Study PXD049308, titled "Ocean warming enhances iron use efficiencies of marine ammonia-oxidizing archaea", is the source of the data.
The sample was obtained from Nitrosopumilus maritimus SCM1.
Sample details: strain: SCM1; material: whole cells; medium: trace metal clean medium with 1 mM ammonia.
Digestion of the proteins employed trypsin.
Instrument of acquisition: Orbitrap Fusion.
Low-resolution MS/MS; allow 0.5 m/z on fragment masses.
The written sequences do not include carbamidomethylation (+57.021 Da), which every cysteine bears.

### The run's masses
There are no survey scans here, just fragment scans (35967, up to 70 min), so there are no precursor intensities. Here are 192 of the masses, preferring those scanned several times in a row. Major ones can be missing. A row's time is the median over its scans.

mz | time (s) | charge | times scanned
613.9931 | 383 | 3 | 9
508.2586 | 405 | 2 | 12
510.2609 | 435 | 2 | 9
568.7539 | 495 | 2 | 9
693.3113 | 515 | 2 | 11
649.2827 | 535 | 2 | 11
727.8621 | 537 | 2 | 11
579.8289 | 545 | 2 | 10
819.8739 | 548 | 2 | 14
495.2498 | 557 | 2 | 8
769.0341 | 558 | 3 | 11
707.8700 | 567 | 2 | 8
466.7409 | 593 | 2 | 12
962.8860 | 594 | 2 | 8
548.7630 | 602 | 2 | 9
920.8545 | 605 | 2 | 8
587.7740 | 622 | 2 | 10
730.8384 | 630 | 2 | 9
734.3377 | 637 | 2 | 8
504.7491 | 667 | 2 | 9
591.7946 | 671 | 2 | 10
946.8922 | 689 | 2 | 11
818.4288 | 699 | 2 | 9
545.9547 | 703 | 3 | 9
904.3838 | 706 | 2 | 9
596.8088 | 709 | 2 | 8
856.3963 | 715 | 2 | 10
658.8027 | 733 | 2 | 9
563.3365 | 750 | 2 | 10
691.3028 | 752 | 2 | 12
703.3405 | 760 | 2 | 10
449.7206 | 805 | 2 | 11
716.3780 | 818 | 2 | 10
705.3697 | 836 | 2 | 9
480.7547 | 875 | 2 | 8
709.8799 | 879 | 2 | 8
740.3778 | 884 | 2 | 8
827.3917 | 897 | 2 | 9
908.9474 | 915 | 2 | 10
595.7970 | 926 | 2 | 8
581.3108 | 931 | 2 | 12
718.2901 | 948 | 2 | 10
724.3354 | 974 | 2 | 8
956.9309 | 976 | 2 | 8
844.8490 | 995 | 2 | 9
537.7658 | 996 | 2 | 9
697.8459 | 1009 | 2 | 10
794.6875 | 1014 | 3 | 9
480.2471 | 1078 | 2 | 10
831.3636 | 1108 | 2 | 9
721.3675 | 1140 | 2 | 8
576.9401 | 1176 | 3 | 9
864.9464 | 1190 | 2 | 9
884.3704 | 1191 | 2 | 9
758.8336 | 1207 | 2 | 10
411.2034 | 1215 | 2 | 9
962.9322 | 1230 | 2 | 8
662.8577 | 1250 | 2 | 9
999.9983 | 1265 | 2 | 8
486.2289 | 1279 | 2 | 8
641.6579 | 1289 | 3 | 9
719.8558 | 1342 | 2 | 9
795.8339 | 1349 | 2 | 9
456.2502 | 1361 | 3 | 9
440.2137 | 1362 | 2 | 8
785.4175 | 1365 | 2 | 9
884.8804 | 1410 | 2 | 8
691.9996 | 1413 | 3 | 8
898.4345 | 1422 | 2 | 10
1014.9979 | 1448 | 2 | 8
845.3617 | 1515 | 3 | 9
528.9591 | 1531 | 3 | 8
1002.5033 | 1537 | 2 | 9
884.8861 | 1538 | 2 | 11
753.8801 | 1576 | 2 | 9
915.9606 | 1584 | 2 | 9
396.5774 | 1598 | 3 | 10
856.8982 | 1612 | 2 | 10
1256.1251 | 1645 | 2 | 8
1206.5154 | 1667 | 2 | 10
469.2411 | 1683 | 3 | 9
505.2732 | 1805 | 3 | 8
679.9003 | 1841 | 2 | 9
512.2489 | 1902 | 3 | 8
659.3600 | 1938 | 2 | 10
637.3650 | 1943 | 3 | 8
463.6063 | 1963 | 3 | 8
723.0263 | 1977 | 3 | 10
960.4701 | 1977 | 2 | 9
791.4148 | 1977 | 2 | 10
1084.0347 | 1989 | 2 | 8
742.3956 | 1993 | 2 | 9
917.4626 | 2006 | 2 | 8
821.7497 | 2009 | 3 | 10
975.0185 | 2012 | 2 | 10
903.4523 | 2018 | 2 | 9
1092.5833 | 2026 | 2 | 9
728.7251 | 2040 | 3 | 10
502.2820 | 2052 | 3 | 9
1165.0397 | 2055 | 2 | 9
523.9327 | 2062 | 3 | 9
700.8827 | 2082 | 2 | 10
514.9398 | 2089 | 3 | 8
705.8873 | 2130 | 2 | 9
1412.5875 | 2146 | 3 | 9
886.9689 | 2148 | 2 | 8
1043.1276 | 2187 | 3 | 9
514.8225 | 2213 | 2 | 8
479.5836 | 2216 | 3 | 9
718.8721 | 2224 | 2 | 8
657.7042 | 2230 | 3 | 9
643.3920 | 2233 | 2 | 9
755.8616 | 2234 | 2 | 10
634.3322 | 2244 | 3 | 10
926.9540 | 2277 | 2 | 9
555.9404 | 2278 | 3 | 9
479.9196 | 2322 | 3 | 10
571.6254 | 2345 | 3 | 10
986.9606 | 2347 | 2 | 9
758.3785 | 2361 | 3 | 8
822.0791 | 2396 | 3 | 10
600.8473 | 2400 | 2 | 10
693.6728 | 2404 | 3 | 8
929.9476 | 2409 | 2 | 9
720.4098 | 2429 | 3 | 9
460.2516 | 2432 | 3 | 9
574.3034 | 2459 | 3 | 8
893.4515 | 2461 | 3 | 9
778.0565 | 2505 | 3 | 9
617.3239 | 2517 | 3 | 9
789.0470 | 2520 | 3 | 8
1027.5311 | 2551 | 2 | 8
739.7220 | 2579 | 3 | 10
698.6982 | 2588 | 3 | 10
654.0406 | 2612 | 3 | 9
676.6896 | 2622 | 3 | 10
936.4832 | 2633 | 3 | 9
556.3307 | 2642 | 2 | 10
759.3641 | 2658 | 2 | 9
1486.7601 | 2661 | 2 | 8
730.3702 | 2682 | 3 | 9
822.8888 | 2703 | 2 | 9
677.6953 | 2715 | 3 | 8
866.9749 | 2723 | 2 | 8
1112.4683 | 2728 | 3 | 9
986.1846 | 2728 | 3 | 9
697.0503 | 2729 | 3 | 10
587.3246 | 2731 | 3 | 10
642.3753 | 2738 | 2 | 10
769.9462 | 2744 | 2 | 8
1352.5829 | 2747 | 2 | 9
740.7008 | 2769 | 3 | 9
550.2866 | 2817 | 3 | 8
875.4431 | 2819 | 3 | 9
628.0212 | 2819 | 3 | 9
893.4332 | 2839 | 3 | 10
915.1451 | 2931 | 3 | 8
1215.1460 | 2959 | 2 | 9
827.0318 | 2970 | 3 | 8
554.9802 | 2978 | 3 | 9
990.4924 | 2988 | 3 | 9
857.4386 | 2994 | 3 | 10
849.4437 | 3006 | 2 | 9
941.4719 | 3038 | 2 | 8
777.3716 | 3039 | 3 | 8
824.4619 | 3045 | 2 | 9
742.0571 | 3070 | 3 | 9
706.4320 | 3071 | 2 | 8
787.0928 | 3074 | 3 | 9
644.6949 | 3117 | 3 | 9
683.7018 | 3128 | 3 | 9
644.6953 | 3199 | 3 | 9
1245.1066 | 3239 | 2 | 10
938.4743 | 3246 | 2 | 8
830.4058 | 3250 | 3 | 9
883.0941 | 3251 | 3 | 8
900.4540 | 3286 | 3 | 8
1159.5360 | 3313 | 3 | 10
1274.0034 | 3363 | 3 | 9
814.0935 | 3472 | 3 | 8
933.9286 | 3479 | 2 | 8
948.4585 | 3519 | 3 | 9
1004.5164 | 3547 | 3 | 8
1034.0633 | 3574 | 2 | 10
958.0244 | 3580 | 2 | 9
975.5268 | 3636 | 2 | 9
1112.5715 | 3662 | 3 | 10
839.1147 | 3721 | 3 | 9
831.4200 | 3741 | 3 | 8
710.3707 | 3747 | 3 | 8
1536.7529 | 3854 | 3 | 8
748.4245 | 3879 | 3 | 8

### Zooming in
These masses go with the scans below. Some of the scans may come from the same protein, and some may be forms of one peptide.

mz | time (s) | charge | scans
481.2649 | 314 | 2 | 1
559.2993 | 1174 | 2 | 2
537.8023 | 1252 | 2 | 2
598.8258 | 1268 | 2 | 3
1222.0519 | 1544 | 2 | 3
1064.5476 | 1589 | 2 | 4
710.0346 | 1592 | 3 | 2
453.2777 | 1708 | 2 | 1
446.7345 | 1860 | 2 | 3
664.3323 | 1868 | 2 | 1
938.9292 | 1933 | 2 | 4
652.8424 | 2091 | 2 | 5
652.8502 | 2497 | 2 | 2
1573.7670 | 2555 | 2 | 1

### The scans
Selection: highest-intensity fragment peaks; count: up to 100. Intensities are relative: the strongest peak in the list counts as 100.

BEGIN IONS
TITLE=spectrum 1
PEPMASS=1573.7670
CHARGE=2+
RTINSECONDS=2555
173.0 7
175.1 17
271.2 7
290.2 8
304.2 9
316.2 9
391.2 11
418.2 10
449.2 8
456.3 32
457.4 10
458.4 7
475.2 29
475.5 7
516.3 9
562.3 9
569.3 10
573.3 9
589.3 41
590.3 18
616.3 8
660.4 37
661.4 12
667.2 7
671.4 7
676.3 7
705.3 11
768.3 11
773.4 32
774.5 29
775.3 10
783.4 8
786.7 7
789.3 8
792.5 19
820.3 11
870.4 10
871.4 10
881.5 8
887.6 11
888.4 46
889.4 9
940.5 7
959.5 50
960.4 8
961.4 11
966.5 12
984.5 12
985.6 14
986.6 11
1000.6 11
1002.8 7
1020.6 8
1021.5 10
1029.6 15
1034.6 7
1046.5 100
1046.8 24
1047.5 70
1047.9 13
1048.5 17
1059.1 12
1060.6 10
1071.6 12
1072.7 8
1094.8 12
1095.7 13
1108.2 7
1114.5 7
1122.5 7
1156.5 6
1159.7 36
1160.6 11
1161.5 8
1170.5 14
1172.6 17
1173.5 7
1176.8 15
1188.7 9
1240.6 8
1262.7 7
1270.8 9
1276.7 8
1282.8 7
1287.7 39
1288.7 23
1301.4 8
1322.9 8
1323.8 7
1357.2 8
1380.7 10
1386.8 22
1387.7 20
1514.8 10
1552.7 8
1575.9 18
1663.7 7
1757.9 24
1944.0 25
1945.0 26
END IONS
Sequence: EVVIGAIVEHIDSAGVHSGDAMMCIPPWR
Estimated confidence: toss-up
Could also be: GDFLEISGTGDPNSAVTAEITSPDGEIINAR - long shot
More than one sequence is compatible with the scan.
From: Carbamoyl phosphate synthase arginine-specific large chain (Nmar_1085, A9A4K3), if the peptide is right
Annotation (top candidate): y1 at 175.1, b6 at 569.3, y7 at 959.5, y7 13C at 960.4, b10-H2O at 1029.6, b22²⁺ at 1094.8, y10 at 1276.7, b25-H2O²⁺ at 1287.7

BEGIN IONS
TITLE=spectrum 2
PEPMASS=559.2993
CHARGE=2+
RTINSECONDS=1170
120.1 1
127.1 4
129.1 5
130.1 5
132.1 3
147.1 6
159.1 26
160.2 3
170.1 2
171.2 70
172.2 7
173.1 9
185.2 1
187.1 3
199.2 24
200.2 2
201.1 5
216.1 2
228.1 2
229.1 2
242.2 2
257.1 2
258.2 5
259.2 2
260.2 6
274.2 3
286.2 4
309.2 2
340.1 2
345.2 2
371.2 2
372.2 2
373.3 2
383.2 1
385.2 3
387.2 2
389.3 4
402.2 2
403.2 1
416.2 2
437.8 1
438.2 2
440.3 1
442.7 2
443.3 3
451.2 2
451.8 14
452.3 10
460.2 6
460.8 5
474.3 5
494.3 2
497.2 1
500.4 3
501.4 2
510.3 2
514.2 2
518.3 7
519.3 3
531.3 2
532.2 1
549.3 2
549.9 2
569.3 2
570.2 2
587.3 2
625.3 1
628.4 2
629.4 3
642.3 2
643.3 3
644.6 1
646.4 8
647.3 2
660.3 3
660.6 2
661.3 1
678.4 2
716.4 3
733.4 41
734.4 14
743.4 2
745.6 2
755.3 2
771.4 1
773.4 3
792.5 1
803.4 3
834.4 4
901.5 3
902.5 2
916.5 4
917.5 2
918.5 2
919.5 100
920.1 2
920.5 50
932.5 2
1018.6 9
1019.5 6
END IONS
Sequence: VVWSQEELK
Estimated confidence: near certain
Could also be: nothing close
From: Carbamoyl phosphate synthase arginine-specific large chain (Nmar_1085, A9A4K3)
Annotation: y1-H2O at 129.1, y1 at 147.1, immonium W at 159.1, a2 at 171.2, b2 at 199.2, y2 at 260.2, y3-H2O at 371.2, b3 at 385.2, y3 at 389.3, y7²⁺ at 460.2, y4-H2O at 500.4, y4 at 518.3, y4 13C at 519.3, y5-H2O at 628.4, y5-NH3 at 629.4, y5 at 646.4, y5 13C at 647.3, y6-NH3 at 716.4, y6 at 733.4, y6 13C at 734.4, y7-H2O at 901.5, y7 at 919.5, y8 at 1018.6, y8 13C at 1019.5

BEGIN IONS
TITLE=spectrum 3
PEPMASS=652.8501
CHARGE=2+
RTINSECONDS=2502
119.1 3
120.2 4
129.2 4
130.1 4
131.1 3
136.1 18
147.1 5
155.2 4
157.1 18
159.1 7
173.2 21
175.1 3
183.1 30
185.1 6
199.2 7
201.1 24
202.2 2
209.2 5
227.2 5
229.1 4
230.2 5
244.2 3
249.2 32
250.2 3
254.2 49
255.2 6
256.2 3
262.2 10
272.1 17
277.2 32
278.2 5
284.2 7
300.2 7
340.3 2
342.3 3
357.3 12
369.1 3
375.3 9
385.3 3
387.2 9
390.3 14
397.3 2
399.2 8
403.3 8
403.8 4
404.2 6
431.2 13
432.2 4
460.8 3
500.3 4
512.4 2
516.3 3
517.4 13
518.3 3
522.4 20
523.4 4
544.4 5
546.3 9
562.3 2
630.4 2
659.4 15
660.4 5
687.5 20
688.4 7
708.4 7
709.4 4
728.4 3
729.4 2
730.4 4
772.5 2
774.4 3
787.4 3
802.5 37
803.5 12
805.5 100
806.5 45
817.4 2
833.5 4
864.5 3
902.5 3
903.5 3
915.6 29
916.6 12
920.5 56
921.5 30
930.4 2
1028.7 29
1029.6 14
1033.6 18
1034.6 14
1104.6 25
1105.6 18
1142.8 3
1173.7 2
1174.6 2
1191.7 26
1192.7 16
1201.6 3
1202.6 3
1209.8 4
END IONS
Sequence: LSAIDPWFIDK
Estimated confidence: near certain
Could also be: nothing close
From: Carbamoyl phosphate synthase arginine-specific large chain (Nmar_1085, A9A4K3)
Annotation: immonium F at 120.2, y1-H2O at 129.2, y1 at 147.1, immonium W at 159.1, a2 at 173.2, b2-H2O at 183.1, b2 at 201.1, b3-H2O at 254.2, y2 at 262.2, b3 at 272.1, a4 or y3-H2O at 357.3, y3 at 375.3, b4 at 385.3, y6²⁺ at 403.3, y7²⁺ at 460.8, b5 at 500.3, y8²⁺ at 517.4, y4 at 522.4, y4 13C at 523.4, y5 at 708.4, y5 13C at 709.4, y6-H2O at 787.4, y6 at 805.5, y6 13C at 806.5, y7-NH3 at 903.5, y7 at 920.5, y7 13C at 921.5, b8 at 930.4, y8 at 1033.6, y8 13C at 1034.6, y9 at 1104.6, y9 13C at 1105.6, y10-H2O at 1173.7, y10 at 1191.7, y10 13C at 1192.7

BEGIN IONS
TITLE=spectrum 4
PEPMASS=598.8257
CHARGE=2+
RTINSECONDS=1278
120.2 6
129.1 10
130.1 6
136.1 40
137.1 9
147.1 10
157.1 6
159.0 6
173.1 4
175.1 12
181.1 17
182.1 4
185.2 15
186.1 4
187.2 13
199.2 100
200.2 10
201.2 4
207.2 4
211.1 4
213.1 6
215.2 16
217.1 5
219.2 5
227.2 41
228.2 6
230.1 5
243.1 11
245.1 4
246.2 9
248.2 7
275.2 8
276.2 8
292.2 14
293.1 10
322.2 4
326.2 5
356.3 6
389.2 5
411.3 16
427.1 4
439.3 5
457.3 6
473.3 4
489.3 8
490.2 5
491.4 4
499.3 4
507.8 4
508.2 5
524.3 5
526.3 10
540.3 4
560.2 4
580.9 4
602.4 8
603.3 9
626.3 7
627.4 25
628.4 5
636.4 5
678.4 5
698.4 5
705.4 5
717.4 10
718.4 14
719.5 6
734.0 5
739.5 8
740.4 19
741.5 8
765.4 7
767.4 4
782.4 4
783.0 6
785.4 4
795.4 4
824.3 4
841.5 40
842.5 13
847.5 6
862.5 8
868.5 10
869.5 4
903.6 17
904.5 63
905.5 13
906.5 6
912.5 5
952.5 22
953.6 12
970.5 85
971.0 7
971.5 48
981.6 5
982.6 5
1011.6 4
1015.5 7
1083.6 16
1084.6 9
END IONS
Sequence: IIETITDYTK
Estimated confidence: near certain
Could also be: nothing close
From: Carbamoyl phosphate synthase arginine-specific large chain (Nmar_1085, A9A4K3)
Annotation: y1-H2O at 129.1, immonium Y at 136.1, y1 at 147.1, a2 at 199.2, b2 at 227.2, y2 at 248.2, b3 at 356.3, y3 at 411.3, b4-H2O at 439.3, b4 at 457.3, y4-H2O at 508.2, y4 at 526.3, y5 at 627.4, y5 13C at 628.4, y6 at 740.4, y6 13C at 741.5, y7 at 841.5, y7 13C at 842.5, y8-H2O at 952.5, y8-H2O 13C at 953.6, y8 at 970.5, y9 at 1083.6, y9 13C at 1084.6

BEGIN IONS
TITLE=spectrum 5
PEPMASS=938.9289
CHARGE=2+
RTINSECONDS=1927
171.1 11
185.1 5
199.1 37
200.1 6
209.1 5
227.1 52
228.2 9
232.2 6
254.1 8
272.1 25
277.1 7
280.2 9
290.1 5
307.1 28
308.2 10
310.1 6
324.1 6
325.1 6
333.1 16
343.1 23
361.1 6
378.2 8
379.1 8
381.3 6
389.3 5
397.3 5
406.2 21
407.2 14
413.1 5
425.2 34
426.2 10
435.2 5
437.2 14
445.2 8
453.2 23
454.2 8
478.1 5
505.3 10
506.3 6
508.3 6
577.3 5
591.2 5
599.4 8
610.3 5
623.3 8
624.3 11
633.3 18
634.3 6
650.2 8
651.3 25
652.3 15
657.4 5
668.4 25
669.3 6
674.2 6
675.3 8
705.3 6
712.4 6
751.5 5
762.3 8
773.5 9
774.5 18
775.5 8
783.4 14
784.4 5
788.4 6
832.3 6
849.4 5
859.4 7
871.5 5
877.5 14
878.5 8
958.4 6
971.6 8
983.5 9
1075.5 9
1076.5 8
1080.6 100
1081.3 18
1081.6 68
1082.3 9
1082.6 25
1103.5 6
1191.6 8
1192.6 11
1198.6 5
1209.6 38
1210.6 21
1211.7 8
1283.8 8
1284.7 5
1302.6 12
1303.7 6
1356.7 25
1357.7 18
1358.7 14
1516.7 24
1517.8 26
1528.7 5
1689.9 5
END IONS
Sequence: STTACFEPSLDYVVCK
Estimated confidence: near certain
Could also be: nothing close
From: Carbamoyl phosphate synthase arginine-specific large chain (Nmar_1085, A9A4K3)
Annotation: b2-H2O at 171.1, b3-H2O at 272.1, y2 at 307.1, a4 at 333.1, b4-H2O at 343.1, b4 at 361.1, y3-NH3 at 389.3, y3 at 406.2, y4 at 505.3, y5-NH3 or b6-NH3 at 651.3, y5 at 668.4, y5 13C at 669.3, y6 at 783.4, y6 13C at 784.4, y8 at 983.5, y9 at 1080.6, y10-H2O or b11-H2O at 1191.6, y10-NH3 at 1192.6, y10 at 1209.6, y10 13C at 1210.6, y11 at 1356.7, y11 13C at 1357.7, y12 at 1516.7, y12 13C at 1517.8

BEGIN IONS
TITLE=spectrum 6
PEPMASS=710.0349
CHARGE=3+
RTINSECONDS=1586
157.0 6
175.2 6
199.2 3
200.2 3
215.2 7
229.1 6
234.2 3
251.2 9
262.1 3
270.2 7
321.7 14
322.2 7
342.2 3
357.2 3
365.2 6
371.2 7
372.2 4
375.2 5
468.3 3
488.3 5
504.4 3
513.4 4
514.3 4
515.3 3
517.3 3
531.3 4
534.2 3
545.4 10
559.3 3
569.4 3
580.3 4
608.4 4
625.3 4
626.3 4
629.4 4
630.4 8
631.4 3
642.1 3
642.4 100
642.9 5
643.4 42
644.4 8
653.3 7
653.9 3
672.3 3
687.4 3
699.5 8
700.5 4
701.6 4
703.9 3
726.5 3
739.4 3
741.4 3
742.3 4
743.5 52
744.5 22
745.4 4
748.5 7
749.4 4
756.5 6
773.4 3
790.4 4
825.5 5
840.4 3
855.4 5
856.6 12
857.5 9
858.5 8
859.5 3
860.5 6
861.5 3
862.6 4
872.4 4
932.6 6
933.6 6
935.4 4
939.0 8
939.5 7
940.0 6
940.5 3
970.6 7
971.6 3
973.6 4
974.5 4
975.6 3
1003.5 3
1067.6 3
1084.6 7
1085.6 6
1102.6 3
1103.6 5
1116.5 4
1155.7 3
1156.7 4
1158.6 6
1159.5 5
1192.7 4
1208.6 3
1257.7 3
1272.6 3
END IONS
Sequence: GVITCVGGQTANNLTPGLAER
Estimated confidence: near certain
Could also be: nothing close
From: Carbamoyl phosphate synthase arginine-specific large chain (Nmar_1085, A9A4K3)
Annotation: y1 at 175.2, b3 at 270.2, y6²⁺ at 321.7, y3-H2O at 357.2, b4 at 371.2, y3 at 375.2, y4 at 488.3, b5 at 531.3, y5 at 545.4, y6-NH3 at 625.3, b6 at 630.4, b6 13C at 631.4, y6 at 642.4, b7 at 687.4, y7 at 743.5, b9-NH3 at 855.4, y8 at 856.6, b9 at 872.4, y9 at 970.6, y9 13C at 971.6, b10 at 973.6, y10 at 1084.6, y10 13C at 1085.6, y11 at 1155.7, b12 at 1158.6, b12 13C at 1159.5, b13 at 1272.6

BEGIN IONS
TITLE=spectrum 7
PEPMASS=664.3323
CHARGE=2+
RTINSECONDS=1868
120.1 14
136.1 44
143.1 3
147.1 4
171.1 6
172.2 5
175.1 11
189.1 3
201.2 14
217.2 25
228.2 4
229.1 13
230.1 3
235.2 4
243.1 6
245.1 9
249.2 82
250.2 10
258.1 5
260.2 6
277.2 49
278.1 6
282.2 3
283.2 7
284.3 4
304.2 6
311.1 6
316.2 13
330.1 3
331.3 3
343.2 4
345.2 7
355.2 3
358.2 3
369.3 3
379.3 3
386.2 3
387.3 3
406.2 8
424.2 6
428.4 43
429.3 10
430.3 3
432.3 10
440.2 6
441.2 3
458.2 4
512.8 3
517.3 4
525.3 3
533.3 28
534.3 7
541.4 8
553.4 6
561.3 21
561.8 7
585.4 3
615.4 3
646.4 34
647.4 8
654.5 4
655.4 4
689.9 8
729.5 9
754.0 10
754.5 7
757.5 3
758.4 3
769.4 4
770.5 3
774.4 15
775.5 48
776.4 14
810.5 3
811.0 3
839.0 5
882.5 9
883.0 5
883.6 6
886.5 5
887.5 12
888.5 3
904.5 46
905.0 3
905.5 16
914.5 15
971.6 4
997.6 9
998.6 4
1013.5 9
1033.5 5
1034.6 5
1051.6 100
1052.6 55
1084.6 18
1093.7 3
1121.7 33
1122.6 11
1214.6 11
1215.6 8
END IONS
Sequence: LYFEELTQER
Estimated confidence: near certain
Could also be: nothing close
From: Carbamoyl phosphate synthase arginine-specific large chain (Nmar_1085, A9A4K3)
Annotation: immonium F at 120.1, immonium Y at 136.1, y1 at 175.1, a2 at 249.2, b2 at 277.2, y2 at 304.2, b3-H2O at 406.2, b3 at 424.2, y3 at 432.3, a4 at 525.3, y4 at 533.3, y4 13C at 534.3, b4 at 553.4, y5 at 646.4, y5 13C at 647.4, p-H2O²⁺ at 655.4, y6-H2O at 757.5, y6 at 775.5, y6 13C at 776.4, y7-H2O at 886.5, y7-NH3 at 887.5, y7-NH3 13C at 888.5, y7 at 904.5, y8-H2O at 1033.5, y8 at 1051.6, y8 13C at 1052.6, y9 at 1214.6, y9 13C at 1215.6

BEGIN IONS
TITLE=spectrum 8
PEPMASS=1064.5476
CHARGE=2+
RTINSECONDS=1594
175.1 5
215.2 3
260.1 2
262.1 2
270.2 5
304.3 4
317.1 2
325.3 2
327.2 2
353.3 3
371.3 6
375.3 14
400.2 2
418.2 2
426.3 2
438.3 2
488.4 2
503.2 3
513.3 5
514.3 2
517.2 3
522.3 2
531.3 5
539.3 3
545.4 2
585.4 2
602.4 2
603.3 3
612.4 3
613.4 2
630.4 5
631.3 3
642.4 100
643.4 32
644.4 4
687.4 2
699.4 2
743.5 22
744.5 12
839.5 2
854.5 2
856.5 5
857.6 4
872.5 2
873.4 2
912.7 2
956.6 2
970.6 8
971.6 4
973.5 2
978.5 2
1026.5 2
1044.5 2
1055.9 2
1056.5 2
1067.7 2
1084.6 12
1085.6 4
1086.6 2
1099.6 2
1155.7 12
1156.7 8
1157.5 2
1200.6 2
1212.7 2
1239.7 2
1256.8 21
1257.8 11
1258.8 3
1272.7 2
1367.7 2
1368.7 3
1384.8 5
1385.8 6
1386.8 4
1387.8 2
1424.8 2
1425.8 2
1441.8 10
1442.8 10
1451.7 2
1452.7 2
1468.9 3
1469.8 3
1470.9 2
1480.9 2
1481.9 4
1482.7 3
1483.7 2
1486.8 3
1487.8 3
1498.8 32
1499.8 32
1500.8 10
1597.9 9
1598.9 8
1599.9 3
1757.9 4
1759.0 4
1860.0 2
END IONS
Same neutral mass as scan 6, in a different charge state and at about the same time. Shared peaks include that scan's y4, y5, y6, y7, y8, y9, y10 and y11.
Sequence: GVITCVGGQTANNLTPGLAER
Estimated confidence: near certain
Could also be: nothing close
From: Carbamoyl phosphate synthase arginine-specific large chain (Nmar_1085, A9A4K3)
Annotation: y1 at 175.1, b3 at 270.2, y2 at 304.3, b4-H2O at 353.3, b4 at 371.3, y3 at 375.3, y4 at 488.4, b5-H2O at 513.3, b5-H2O 13C at 514.3, b5 at 531.3, y5 at 545.4, a6 at 602.4, b6-H2O at 612.4, b6 at 630.4, y6 at 642.4, y6 13C at 643.4, b7 at 687.4, y7 at 743.5, b8 at 744.5, b9-H2O at 854.5, y8 at 856.5, b9 at 872.5, b10-NH3 at 956.6, y9 at 970.6, y9 13C at 971.6, b10 at 973.5, y10 at 1084.6, y10 13C at 1085.6, y11 at 1155.7, y11 13C at 1156.7, y12 at 1256.8, y12 13C at 1257.8, b13 at 1272.7, b14-NH3 at 1368.7, y13 at 1384.8, b14 at 1385.8, b14 13C at 1386.8, y14 at 1441.8, y14 13C at 1442.8, b15-H2O at 1468.9, b15-NH3 at 1469.8, b15-NH3 13C at 1470.9, y15-NH3 at 1481.9, y15-NH3 13C at 1482.7, b15 at 1486.8, b15 13C at 1487.8, y15 at 1498.8, y15 13C at 1499.8, y16 at 1597.9, y16 13C at 1598.9, y17 at 1757.9, y17 13C at 1759.0

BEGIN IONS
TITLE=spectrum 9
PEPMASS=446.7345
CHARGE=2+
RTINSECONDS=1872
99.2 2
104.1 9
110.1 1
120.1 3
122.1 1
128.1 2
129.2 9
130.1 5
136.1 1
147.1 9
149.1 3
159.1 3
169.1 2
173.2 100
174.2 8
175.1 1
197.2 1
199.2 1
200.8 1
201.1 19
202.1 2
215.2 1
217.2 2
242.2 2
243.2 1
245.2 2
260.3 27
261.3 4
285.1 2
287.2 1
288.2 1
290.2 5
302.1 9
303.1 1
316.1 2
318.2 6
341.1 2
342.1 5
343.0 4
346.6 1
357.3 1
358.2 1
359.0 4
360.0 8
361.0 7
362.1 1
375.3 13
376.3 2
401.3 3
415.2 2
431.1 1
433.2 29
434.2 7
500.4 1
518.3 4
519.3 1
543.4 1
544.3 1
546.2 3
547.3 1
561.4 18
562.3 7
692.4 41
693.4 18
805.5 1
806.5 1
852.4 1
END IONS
Sequence: SLMWDIK
Estimated confidence: near certain
Could also be: nothing close
From: Carbamoyl phosphate synthase arginine-specific large chain (Nmar_1085, A9A4K3)
Annotation: immonium M at 104.1, y1-H2O at 129.2, y1 at 147.1, immonium W at 159.1, a2 at 173.2, b2 at 201.1, y2-H2O at 242.2, y2 at 260.3, y3 at 375.3, y3 13C at 376.3, b4 at 518.3, b4 13C at 519.3, y4 at 561.4, y4 13C at 562.3, y5 at 692.4, y5 13C at 693.4

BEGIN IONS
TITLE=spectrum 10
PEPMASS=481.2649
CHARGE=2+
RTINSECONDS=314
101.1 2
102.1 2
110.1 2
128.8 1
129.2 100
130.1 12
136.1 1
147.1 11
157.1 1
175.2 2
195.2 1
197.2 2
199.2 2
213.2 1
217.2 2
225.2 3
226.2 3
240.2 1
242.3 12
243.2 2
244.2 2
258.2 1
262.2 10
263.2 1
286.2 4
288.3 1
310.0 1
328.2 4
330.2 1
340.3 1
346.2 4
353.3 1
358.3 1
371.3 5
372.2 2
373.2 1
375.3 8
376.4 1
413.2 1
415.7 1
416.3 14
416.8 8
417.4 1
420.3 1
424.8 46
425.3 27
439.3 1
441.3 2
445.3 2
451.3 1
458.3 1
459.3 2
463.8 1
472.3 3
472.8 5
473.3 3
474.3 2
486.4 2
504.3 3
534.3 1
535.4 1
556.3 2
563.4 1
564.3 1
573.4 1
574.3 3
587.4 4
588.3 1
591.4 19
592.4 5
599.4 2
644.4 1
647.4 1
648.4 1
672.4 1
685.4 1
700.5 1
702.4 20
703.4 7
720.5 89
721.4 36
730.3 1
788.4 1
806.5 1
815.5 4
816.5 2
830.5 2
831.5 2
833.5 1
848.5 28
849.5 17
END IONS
Sequence: IKESELDK
Estimated confidence: near certain
Could also be: nothing close
From: Carbamoyl phosphate synthase arginine-specific large chain (Nmar_1085, A9A4K3)
Annotation: y1-H2O at 129.2, y1 at 147.1, b2-NH3 at 225.2, b2 at 242.3, y2 at 262.2, b3 at 371.3, b3 13C at 372.2, y3 at 375.3, y3 13C at 376.4, y7²⁺ at 424.8, b4-NH3 at 441.3, p-H2O²⁺ at 472.3, y4 at 504.3, y5-NH3 at 574.3, b5 at 587.4, b5 13C at 588.3, y5 at 591.4, y5 13C at 592.4, y6-H2O at 702.4, y6 at 720.5, y6 13C at 721.4, b7 at 815.5, b7 13C at 816.5, y7-H2O at 830.5, y7 at 848.5, y7 13C at 849.5

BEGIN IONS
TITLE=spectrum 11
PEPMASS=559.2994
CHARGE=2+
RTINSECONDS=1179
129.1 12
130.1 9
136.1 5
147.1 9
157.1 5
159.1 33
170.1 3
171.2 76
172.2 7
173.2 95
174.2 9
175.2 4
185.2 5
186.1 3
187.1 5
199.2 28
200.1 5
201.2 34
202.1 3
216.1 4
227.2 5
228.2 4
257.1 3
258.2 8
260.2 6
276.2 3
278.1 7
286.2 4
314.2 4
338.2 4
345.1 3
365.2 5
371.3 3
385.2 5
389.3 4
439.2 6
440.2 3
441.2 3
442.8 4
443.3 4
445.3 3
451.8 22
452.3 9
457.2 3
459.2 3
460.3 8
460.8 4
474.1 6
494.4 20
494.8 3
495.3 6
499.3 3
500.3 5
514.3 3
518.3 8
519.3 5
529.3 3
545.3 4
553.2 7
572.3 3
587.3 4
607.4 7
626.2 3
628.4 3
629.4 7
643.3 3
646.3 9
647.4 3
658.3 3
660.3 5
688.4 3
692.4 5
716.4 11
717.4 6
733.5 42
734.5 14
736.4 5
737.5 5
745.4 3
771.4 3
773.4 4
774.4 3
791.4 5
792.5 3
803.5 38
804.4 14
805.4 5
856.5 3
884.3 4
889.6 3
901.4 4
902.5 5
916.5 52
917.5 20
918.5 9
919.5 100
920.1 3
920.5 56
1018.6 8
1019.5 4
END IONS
The same precursor as scan 2 and at about the same time. Shared peaks include scan 2's y1, y2, y3, y4, y5, y6, y7 and y8.
Sequence: VVWSQEELK
Estimated confidence: near certain
Could also be: nothing close
From: Carbamoyl phosphate synthase arginine-specific large chain (Nmar_1085, A9A4K3)
Annotation: y1-H2O at 129.1, y1 at 147.1, immonium W at 159.1, a2 at 171.2, b2 at 199.2, y2 at 260.2, y3-H2O at 371.3, b3 at 385.2, y3 at 389.3, y4-H2O at 500.3, y4 at 518.3, y5-H2O at 628.4, y5-NH3 at 629.4, y5 at 646.3, y5 13C at 647.4, y6-NH3 at 716.4, y6-NH3 13C at 717.4, y6 at 733.5, y6 13C at 734.5, y7-NH3 at 902.5, y7 at 919.5, y8 at 1018.6, y8 13C at 1019.5

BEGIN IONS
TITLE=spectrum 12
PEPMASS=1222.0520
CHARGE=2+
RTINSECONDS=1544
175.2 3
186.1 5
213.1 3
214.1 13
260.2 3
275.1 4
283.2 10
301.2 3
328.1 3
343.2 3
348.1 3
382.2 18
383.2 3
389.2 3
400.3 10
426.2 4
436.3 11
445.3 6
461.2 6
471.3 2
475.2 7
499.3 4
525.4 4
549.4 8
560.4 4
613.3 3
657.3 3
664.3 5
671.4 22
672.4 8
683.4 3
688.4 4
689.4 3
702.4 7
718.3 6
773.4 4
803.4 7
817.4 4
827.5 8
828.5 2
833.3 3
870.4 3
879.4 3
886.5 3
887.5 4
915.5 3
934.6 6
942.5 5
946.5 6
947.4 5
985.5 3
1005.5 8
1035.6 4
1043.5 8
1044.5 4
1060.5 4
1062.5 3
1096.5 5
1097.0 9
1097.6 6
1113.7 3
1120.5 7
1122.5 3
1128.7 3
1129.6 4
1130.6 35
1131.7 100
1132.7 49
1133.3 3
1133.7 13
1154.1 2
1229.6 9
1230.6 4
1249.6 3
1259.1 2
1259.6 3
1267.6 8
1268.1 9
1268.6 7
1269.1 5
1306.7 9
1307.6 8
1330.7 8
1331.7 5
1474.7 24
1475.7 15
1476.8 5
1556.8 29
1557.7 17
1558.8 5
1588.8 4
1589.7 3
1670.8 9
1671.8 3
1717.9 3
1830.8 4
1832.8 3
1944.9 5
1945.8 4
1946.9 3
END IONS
Sequence: NVSVVNCNPETVSTDYDICTR
Estimated confidence: near certain
Could also be: nothing close
From: Carbamoyl phosphate synthase arginine-specific large chain (Nmar_1085, A9A4K3)
Annotation: y1 at 175.2, a2 at 186.1, b2 at 214.1, b3-H2O at 283.2, b3 at 301.2, b4-H2O at 382.2, b4 at 400.3, y3 at 436.3, a5 at 471.3, b5 at 499.3, y4 at 549.4, b6 at 613.3, y5 at 664.3, b7 at 773.4, y6 at 827.5, y6 13C at 828.5, b8-NH3 at 870.4, b8 at 887.5, y7 at 942.5, y8 at 1043.5, y8 13C at 1044.5, b10-NH3 at 1096.5, b10 at 1113.7, y9 at 1130.6, y10 at 1229.6, y10 13C at 1230.6, y11 at 1330.7, y11 13C at 1331.7, y13 at 1556.8, y13 13C at 1557.7, a15 at 1588.8, y14 at 1670.8, y14 13C at 1671.8, y15 at 1830.8, y16 at 1944.9, y16 13C at 1945.8

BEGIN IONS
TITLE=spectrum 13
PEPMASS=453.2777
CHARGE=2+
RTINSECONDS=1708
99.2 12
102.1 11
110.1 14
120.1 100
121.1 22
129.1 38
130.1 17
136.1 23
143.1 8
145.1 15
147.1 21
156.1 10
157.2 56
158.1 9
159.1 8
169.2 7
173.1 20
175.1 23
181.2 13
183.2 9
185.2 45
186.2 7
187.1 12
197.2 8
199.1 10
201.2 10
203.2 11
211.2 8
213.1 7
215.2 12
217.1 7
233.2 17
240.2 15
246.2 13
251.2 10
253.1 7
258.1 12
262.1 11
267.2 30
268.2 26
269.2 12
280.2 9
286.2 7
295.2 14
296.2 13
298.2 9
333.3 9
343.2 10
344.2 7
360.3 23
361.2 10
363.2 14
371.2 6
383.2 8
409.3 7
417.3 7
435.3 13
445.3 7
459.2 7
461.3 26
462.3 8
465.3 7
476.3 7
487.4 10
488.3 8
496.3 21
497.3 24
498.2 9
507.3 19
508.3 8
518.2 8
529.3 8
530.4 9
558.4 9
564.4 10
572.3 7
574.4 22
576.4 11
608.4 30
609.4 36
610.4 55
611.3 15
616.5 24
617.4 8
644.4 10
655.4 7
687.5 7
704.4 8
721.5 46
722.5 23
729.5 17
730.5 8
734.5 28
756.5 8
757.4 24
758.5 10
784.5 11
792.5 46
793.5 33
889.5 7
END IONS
Sequence: IALTFNVK
Estimated confidence: near certain
Could also be: nothing close
From: Carbamoyl phosphate synthase arginine-specific large chain (Nmar_1085, A9A4K3)
Annotation: immonium F at 120.1, y1-H2O at 129.1, y1 at 147.1, a2 at 157.2, b2 at 185.2, y2 at 246.2, b3-H2O at 280.2, b3 at 298.2, y3-NH3 at 343.2, y3 at 360.3, y4 at 507.3, y4 13C at 508.3, y5 at 608.4, y6-NH3 at 704.4, y6 at 721.5, y6 13C at 722.5, y7 at 792.5

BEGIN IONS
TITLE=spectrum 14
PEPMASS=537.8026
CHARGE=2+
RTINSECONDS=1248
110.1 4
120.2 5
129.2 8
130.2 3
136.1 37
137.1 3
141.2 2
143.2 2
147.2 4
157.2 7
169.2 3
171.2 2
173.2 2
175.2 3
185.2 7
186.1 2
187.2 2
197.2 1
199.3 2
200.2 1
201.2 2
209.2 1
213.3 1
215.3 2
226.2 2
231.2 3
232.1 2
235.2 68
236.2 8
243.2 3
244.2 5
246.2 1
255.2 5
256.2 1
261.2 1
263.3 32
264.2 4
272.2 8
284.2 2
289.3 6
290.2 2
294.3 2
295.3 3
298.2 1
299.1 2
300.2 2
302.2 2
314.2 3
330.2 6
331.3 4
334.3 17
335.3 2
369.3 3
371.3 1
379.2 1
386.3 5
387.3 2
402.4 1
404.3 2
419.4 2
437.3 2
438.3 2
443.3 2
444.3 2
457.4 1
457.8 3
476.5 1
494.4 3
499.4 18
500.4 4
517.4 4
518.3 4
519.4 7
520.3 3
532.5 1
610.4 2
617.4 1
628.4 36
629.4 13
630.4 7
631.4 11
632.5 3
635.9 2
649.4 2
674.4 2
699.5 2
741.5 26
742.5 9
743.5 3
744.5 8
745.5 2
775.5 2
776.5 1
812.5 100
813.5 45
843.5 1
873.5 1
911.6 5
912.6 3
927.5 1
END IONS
Sequence: YVAIEINPR
Estimated confidence: near certain
Could also be: nothing close
From: Carbamoyl phosphate synthase arginine-specific large chain (Nmar_1085, A9A4K3)
Annotation: y1-H2O at 157.2, y1 at 175.2, a2 at 235.2, y2-NH3 at 255.2, b2 at 263.3, y2 at 272.2, b3 at 334.3, y3-NH3 at 369.3, y3 at 386.3, a4 at 419.4, y4 at 499.4, y4 13C at 500.4, y5 at 628.4, y5 13C at 629.4, y6 at 741.5, y6 13C at 742.5, y7 at 812.5, y7 13C at 813.5, y8 at 911.6, y8 13C at 912.6

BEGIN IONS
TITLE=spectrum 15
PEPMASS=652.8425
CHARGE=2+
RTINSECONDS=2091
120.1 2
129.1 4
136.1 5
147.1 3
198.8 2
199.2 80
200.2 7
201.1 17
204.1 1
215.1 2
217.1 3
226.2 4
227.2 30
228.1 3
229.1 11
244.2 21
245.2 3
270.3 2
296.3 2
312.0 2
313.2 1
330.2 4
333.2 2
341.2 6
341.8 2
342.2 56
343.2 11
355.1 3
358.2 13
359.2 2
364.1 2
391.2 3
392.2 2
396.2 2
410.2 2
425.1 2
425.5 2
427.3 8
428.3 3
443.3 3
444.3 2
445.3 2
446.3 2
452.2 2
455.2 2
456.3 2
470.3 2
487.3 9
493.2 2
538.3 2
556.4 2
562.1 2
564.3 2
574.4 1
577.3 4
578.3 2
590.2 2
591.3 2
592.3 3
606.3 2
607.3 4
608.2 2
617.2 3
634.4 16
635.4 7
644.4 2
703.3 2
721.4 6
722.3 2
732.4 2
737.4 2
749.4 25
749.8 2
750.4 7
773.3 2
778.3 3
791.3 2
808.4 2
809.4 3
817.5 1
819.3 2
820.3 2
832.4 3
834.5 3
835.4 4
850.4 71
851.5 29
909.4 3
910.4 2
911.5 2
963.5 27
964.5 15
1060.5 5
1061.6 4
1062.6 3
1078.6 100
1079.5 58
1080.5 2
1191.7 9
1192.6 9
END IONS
Sequence: LLDITDFENPK
Estimated confidence: near certain
Could also be: nothing close
From: Carbamoyl phosphate synthase arginine-specific large chain (Nmar_1085, A9A4K3)
Annotation: immonium F at 120.1, y1-H2O at 129.1, y1 at 147.1, a2 at 199.2, y2-H2O at 226.2, b2 at 227.2, y2 at 244.2, y3-NH3 at 341.2, b3 at 342.2, y3 at 358.2, y3 13C at 359.2, a4 at 427.3, y4 at 487.3, b5 at 556.4, y5-NH3 at 617.2, y5 at 634.4, y5 13C at 635.4, y6 at 749.4, y7-H2O at 832.4, y7 at 850.4, y7 13C at 851.5, y8 at 963.5, y8 13C at 964.5, y9-H2O at 1060.5, y9 at 1078.6, y9 13C at 1079.5, y10 at 1191.7

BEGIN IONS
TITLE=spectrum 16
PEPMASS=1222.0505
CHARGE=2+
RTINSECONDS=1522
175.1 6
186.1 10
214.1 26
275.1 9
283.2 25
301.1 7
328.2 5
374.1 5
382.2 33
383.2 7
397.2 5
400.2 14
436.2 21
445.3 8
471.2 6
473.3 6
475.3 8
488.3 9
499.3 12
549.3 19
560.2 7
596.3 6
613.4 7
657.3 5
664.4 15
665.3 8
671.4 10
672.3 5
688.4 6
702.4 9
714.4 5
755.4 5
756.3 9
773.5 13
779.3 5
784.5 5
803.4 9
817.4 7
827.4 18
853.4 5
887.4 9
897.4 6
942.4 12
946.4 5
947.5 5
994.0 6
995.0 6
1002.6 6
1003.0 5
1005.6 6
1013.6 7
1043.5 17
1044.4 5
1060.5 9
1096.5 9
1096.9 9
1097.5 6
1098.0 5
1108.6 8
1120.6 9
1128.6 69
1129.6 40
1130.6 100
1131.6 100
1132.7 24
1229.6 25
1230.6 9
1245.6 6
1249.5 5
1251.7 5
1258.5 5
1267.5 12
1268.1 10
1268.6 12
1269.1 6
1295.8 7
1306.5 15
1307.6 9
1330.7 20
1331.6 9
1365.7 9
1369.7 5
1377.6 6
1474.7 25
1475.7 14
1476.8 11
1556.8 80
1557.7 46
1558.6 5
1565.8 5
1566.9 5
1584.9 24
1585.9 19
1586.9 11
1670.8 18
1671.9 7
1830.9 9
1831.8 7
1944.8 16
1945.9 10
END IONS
Same precursor as scan 12 and at about the same time. Shared peaks include that scan's y8, y9, y10, y11, y13, y14, y15 and y16.
Sequence: NVSVVNCNPETVSTDYDICTR
Estimated confidence: near certain
Could also be: nothing close
From: Carbamoyl phosphate synthase arginine-specific large chain (Nmar_1085, A9A4K3)
Annotation: y1 at 175.1, a2 at 186.1, b2 at 214.1, b3-H2O at 283.2, b3 at 301.1, b4-H2O at 382.2, b4 at 400.2, y3 at 436.2, b5 at 499.3, y4 at 549.3, b6-NH3 at 596.3, b6 at 613.4, y5 at 664.4, y5 13C at 665.3, b7-H2O at 755.4, b7-NH3 at 756.3, b7 at 773.5, y6 at 827.4, b8 at 887.4, y7 at 942.4, y17-H2O²⁺ at 1013.6, y8 at 1043.5, y8 13C at 1044.4, b10-NH3 at 1096.5, y9 at 1130.6, y10 at 1229.6, y10 13C at 1230.6, b12-H2O at 1295.8, y11 at 1330.7, y11 13C at 1331.6, y13 at 1556.8, y13 13C at 1557.7, y14 at 1670.8, y14 13C at 1671.9, y15 at 1830.9, y15 13C at 1831.8, y16 at 1944.8, y16 13C at 1945.9

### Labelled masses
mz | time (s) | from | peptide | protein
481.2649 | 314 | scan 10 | IKESELDK | Carbamoyl phosphate synthase arginine-specific large chain (A9A4K3)
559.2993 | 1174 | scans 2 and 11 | VVWSQEELK | Carbamoyl phosphate synthase arginine-specific large chain (A9A4K3)
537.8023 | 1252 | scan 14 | YVAIEINPR | Carbamoyl phosphate synthase arginine-specific large chain (A9A4K3)
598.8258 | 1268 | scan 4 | IIETITDYTK | Carbamoyl phosphate synthase arginine-specific large chain (A9A4K3)
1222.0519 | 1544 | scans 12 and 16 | NVSVVNCNPETVSTDYDICTR | Carbamoyl phosphate synthase arginine-specific large chain (A9A4K3)
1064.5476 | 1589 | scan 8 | GVITCVGGQTANNLTPGLAER | Carbamoyl phosphate synthase arginine-specific large chain (A9A4K3)
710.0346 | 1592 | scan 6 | GVITCVGGQTANNLTPGLAER | Carbamoyl phosphate synthase arginine-specific large chain (A9A4K3)
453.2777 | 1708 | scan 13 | IALTFNVK | Carbamoyl phosphate synthase arginine-specific large chain (A9A4K3)
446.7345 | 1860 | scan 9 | SLMWDIK | Carbamoyl phosphate synthase arginine-specific large chain (A9A4K3)
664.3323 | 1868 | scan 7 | LYFEELTQER | Carbamoyl phosphate synthase arginine-specific large chain (A9A4K3)
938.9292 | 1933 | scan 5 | STTACFEPSLDYVVCK | Carbamoyl phosphate synthase arginine-specific large chain (A9A4K3)
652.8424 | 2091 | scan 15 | LLDITDFENPK | Carbamoyl phosphate synthase arginine-specific large chain (A9A4K3)
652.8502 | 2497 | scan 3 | LSAIDPWFIDK | Carbamoyl phosphate synthase arginine-specific large chain (A9A4K3)
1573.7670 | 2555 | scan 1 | EVVIGAIVEHIDSAGVHSGDAMMCIPPWR (uncertain) | Carbamoyl phosphate synthase arginine-specific large chain (A9A4K3), if the peptide is right

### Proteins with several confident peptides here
- Scans 2, 3, 4, 5, 6, 7, 8, 9, 10, 11, 12, 13, 14, 15 and 16: 12 peptides of Carbamoyl phosphate synthase arginine-specific large chain (Nmar_1085, A9A4K3). These scans cover residues 294-302, 341-356, 453-463, 474-488, 592-654, 724-732, 802-811 and 813-820 of its 1080 residues. Scan 1 may belong here too.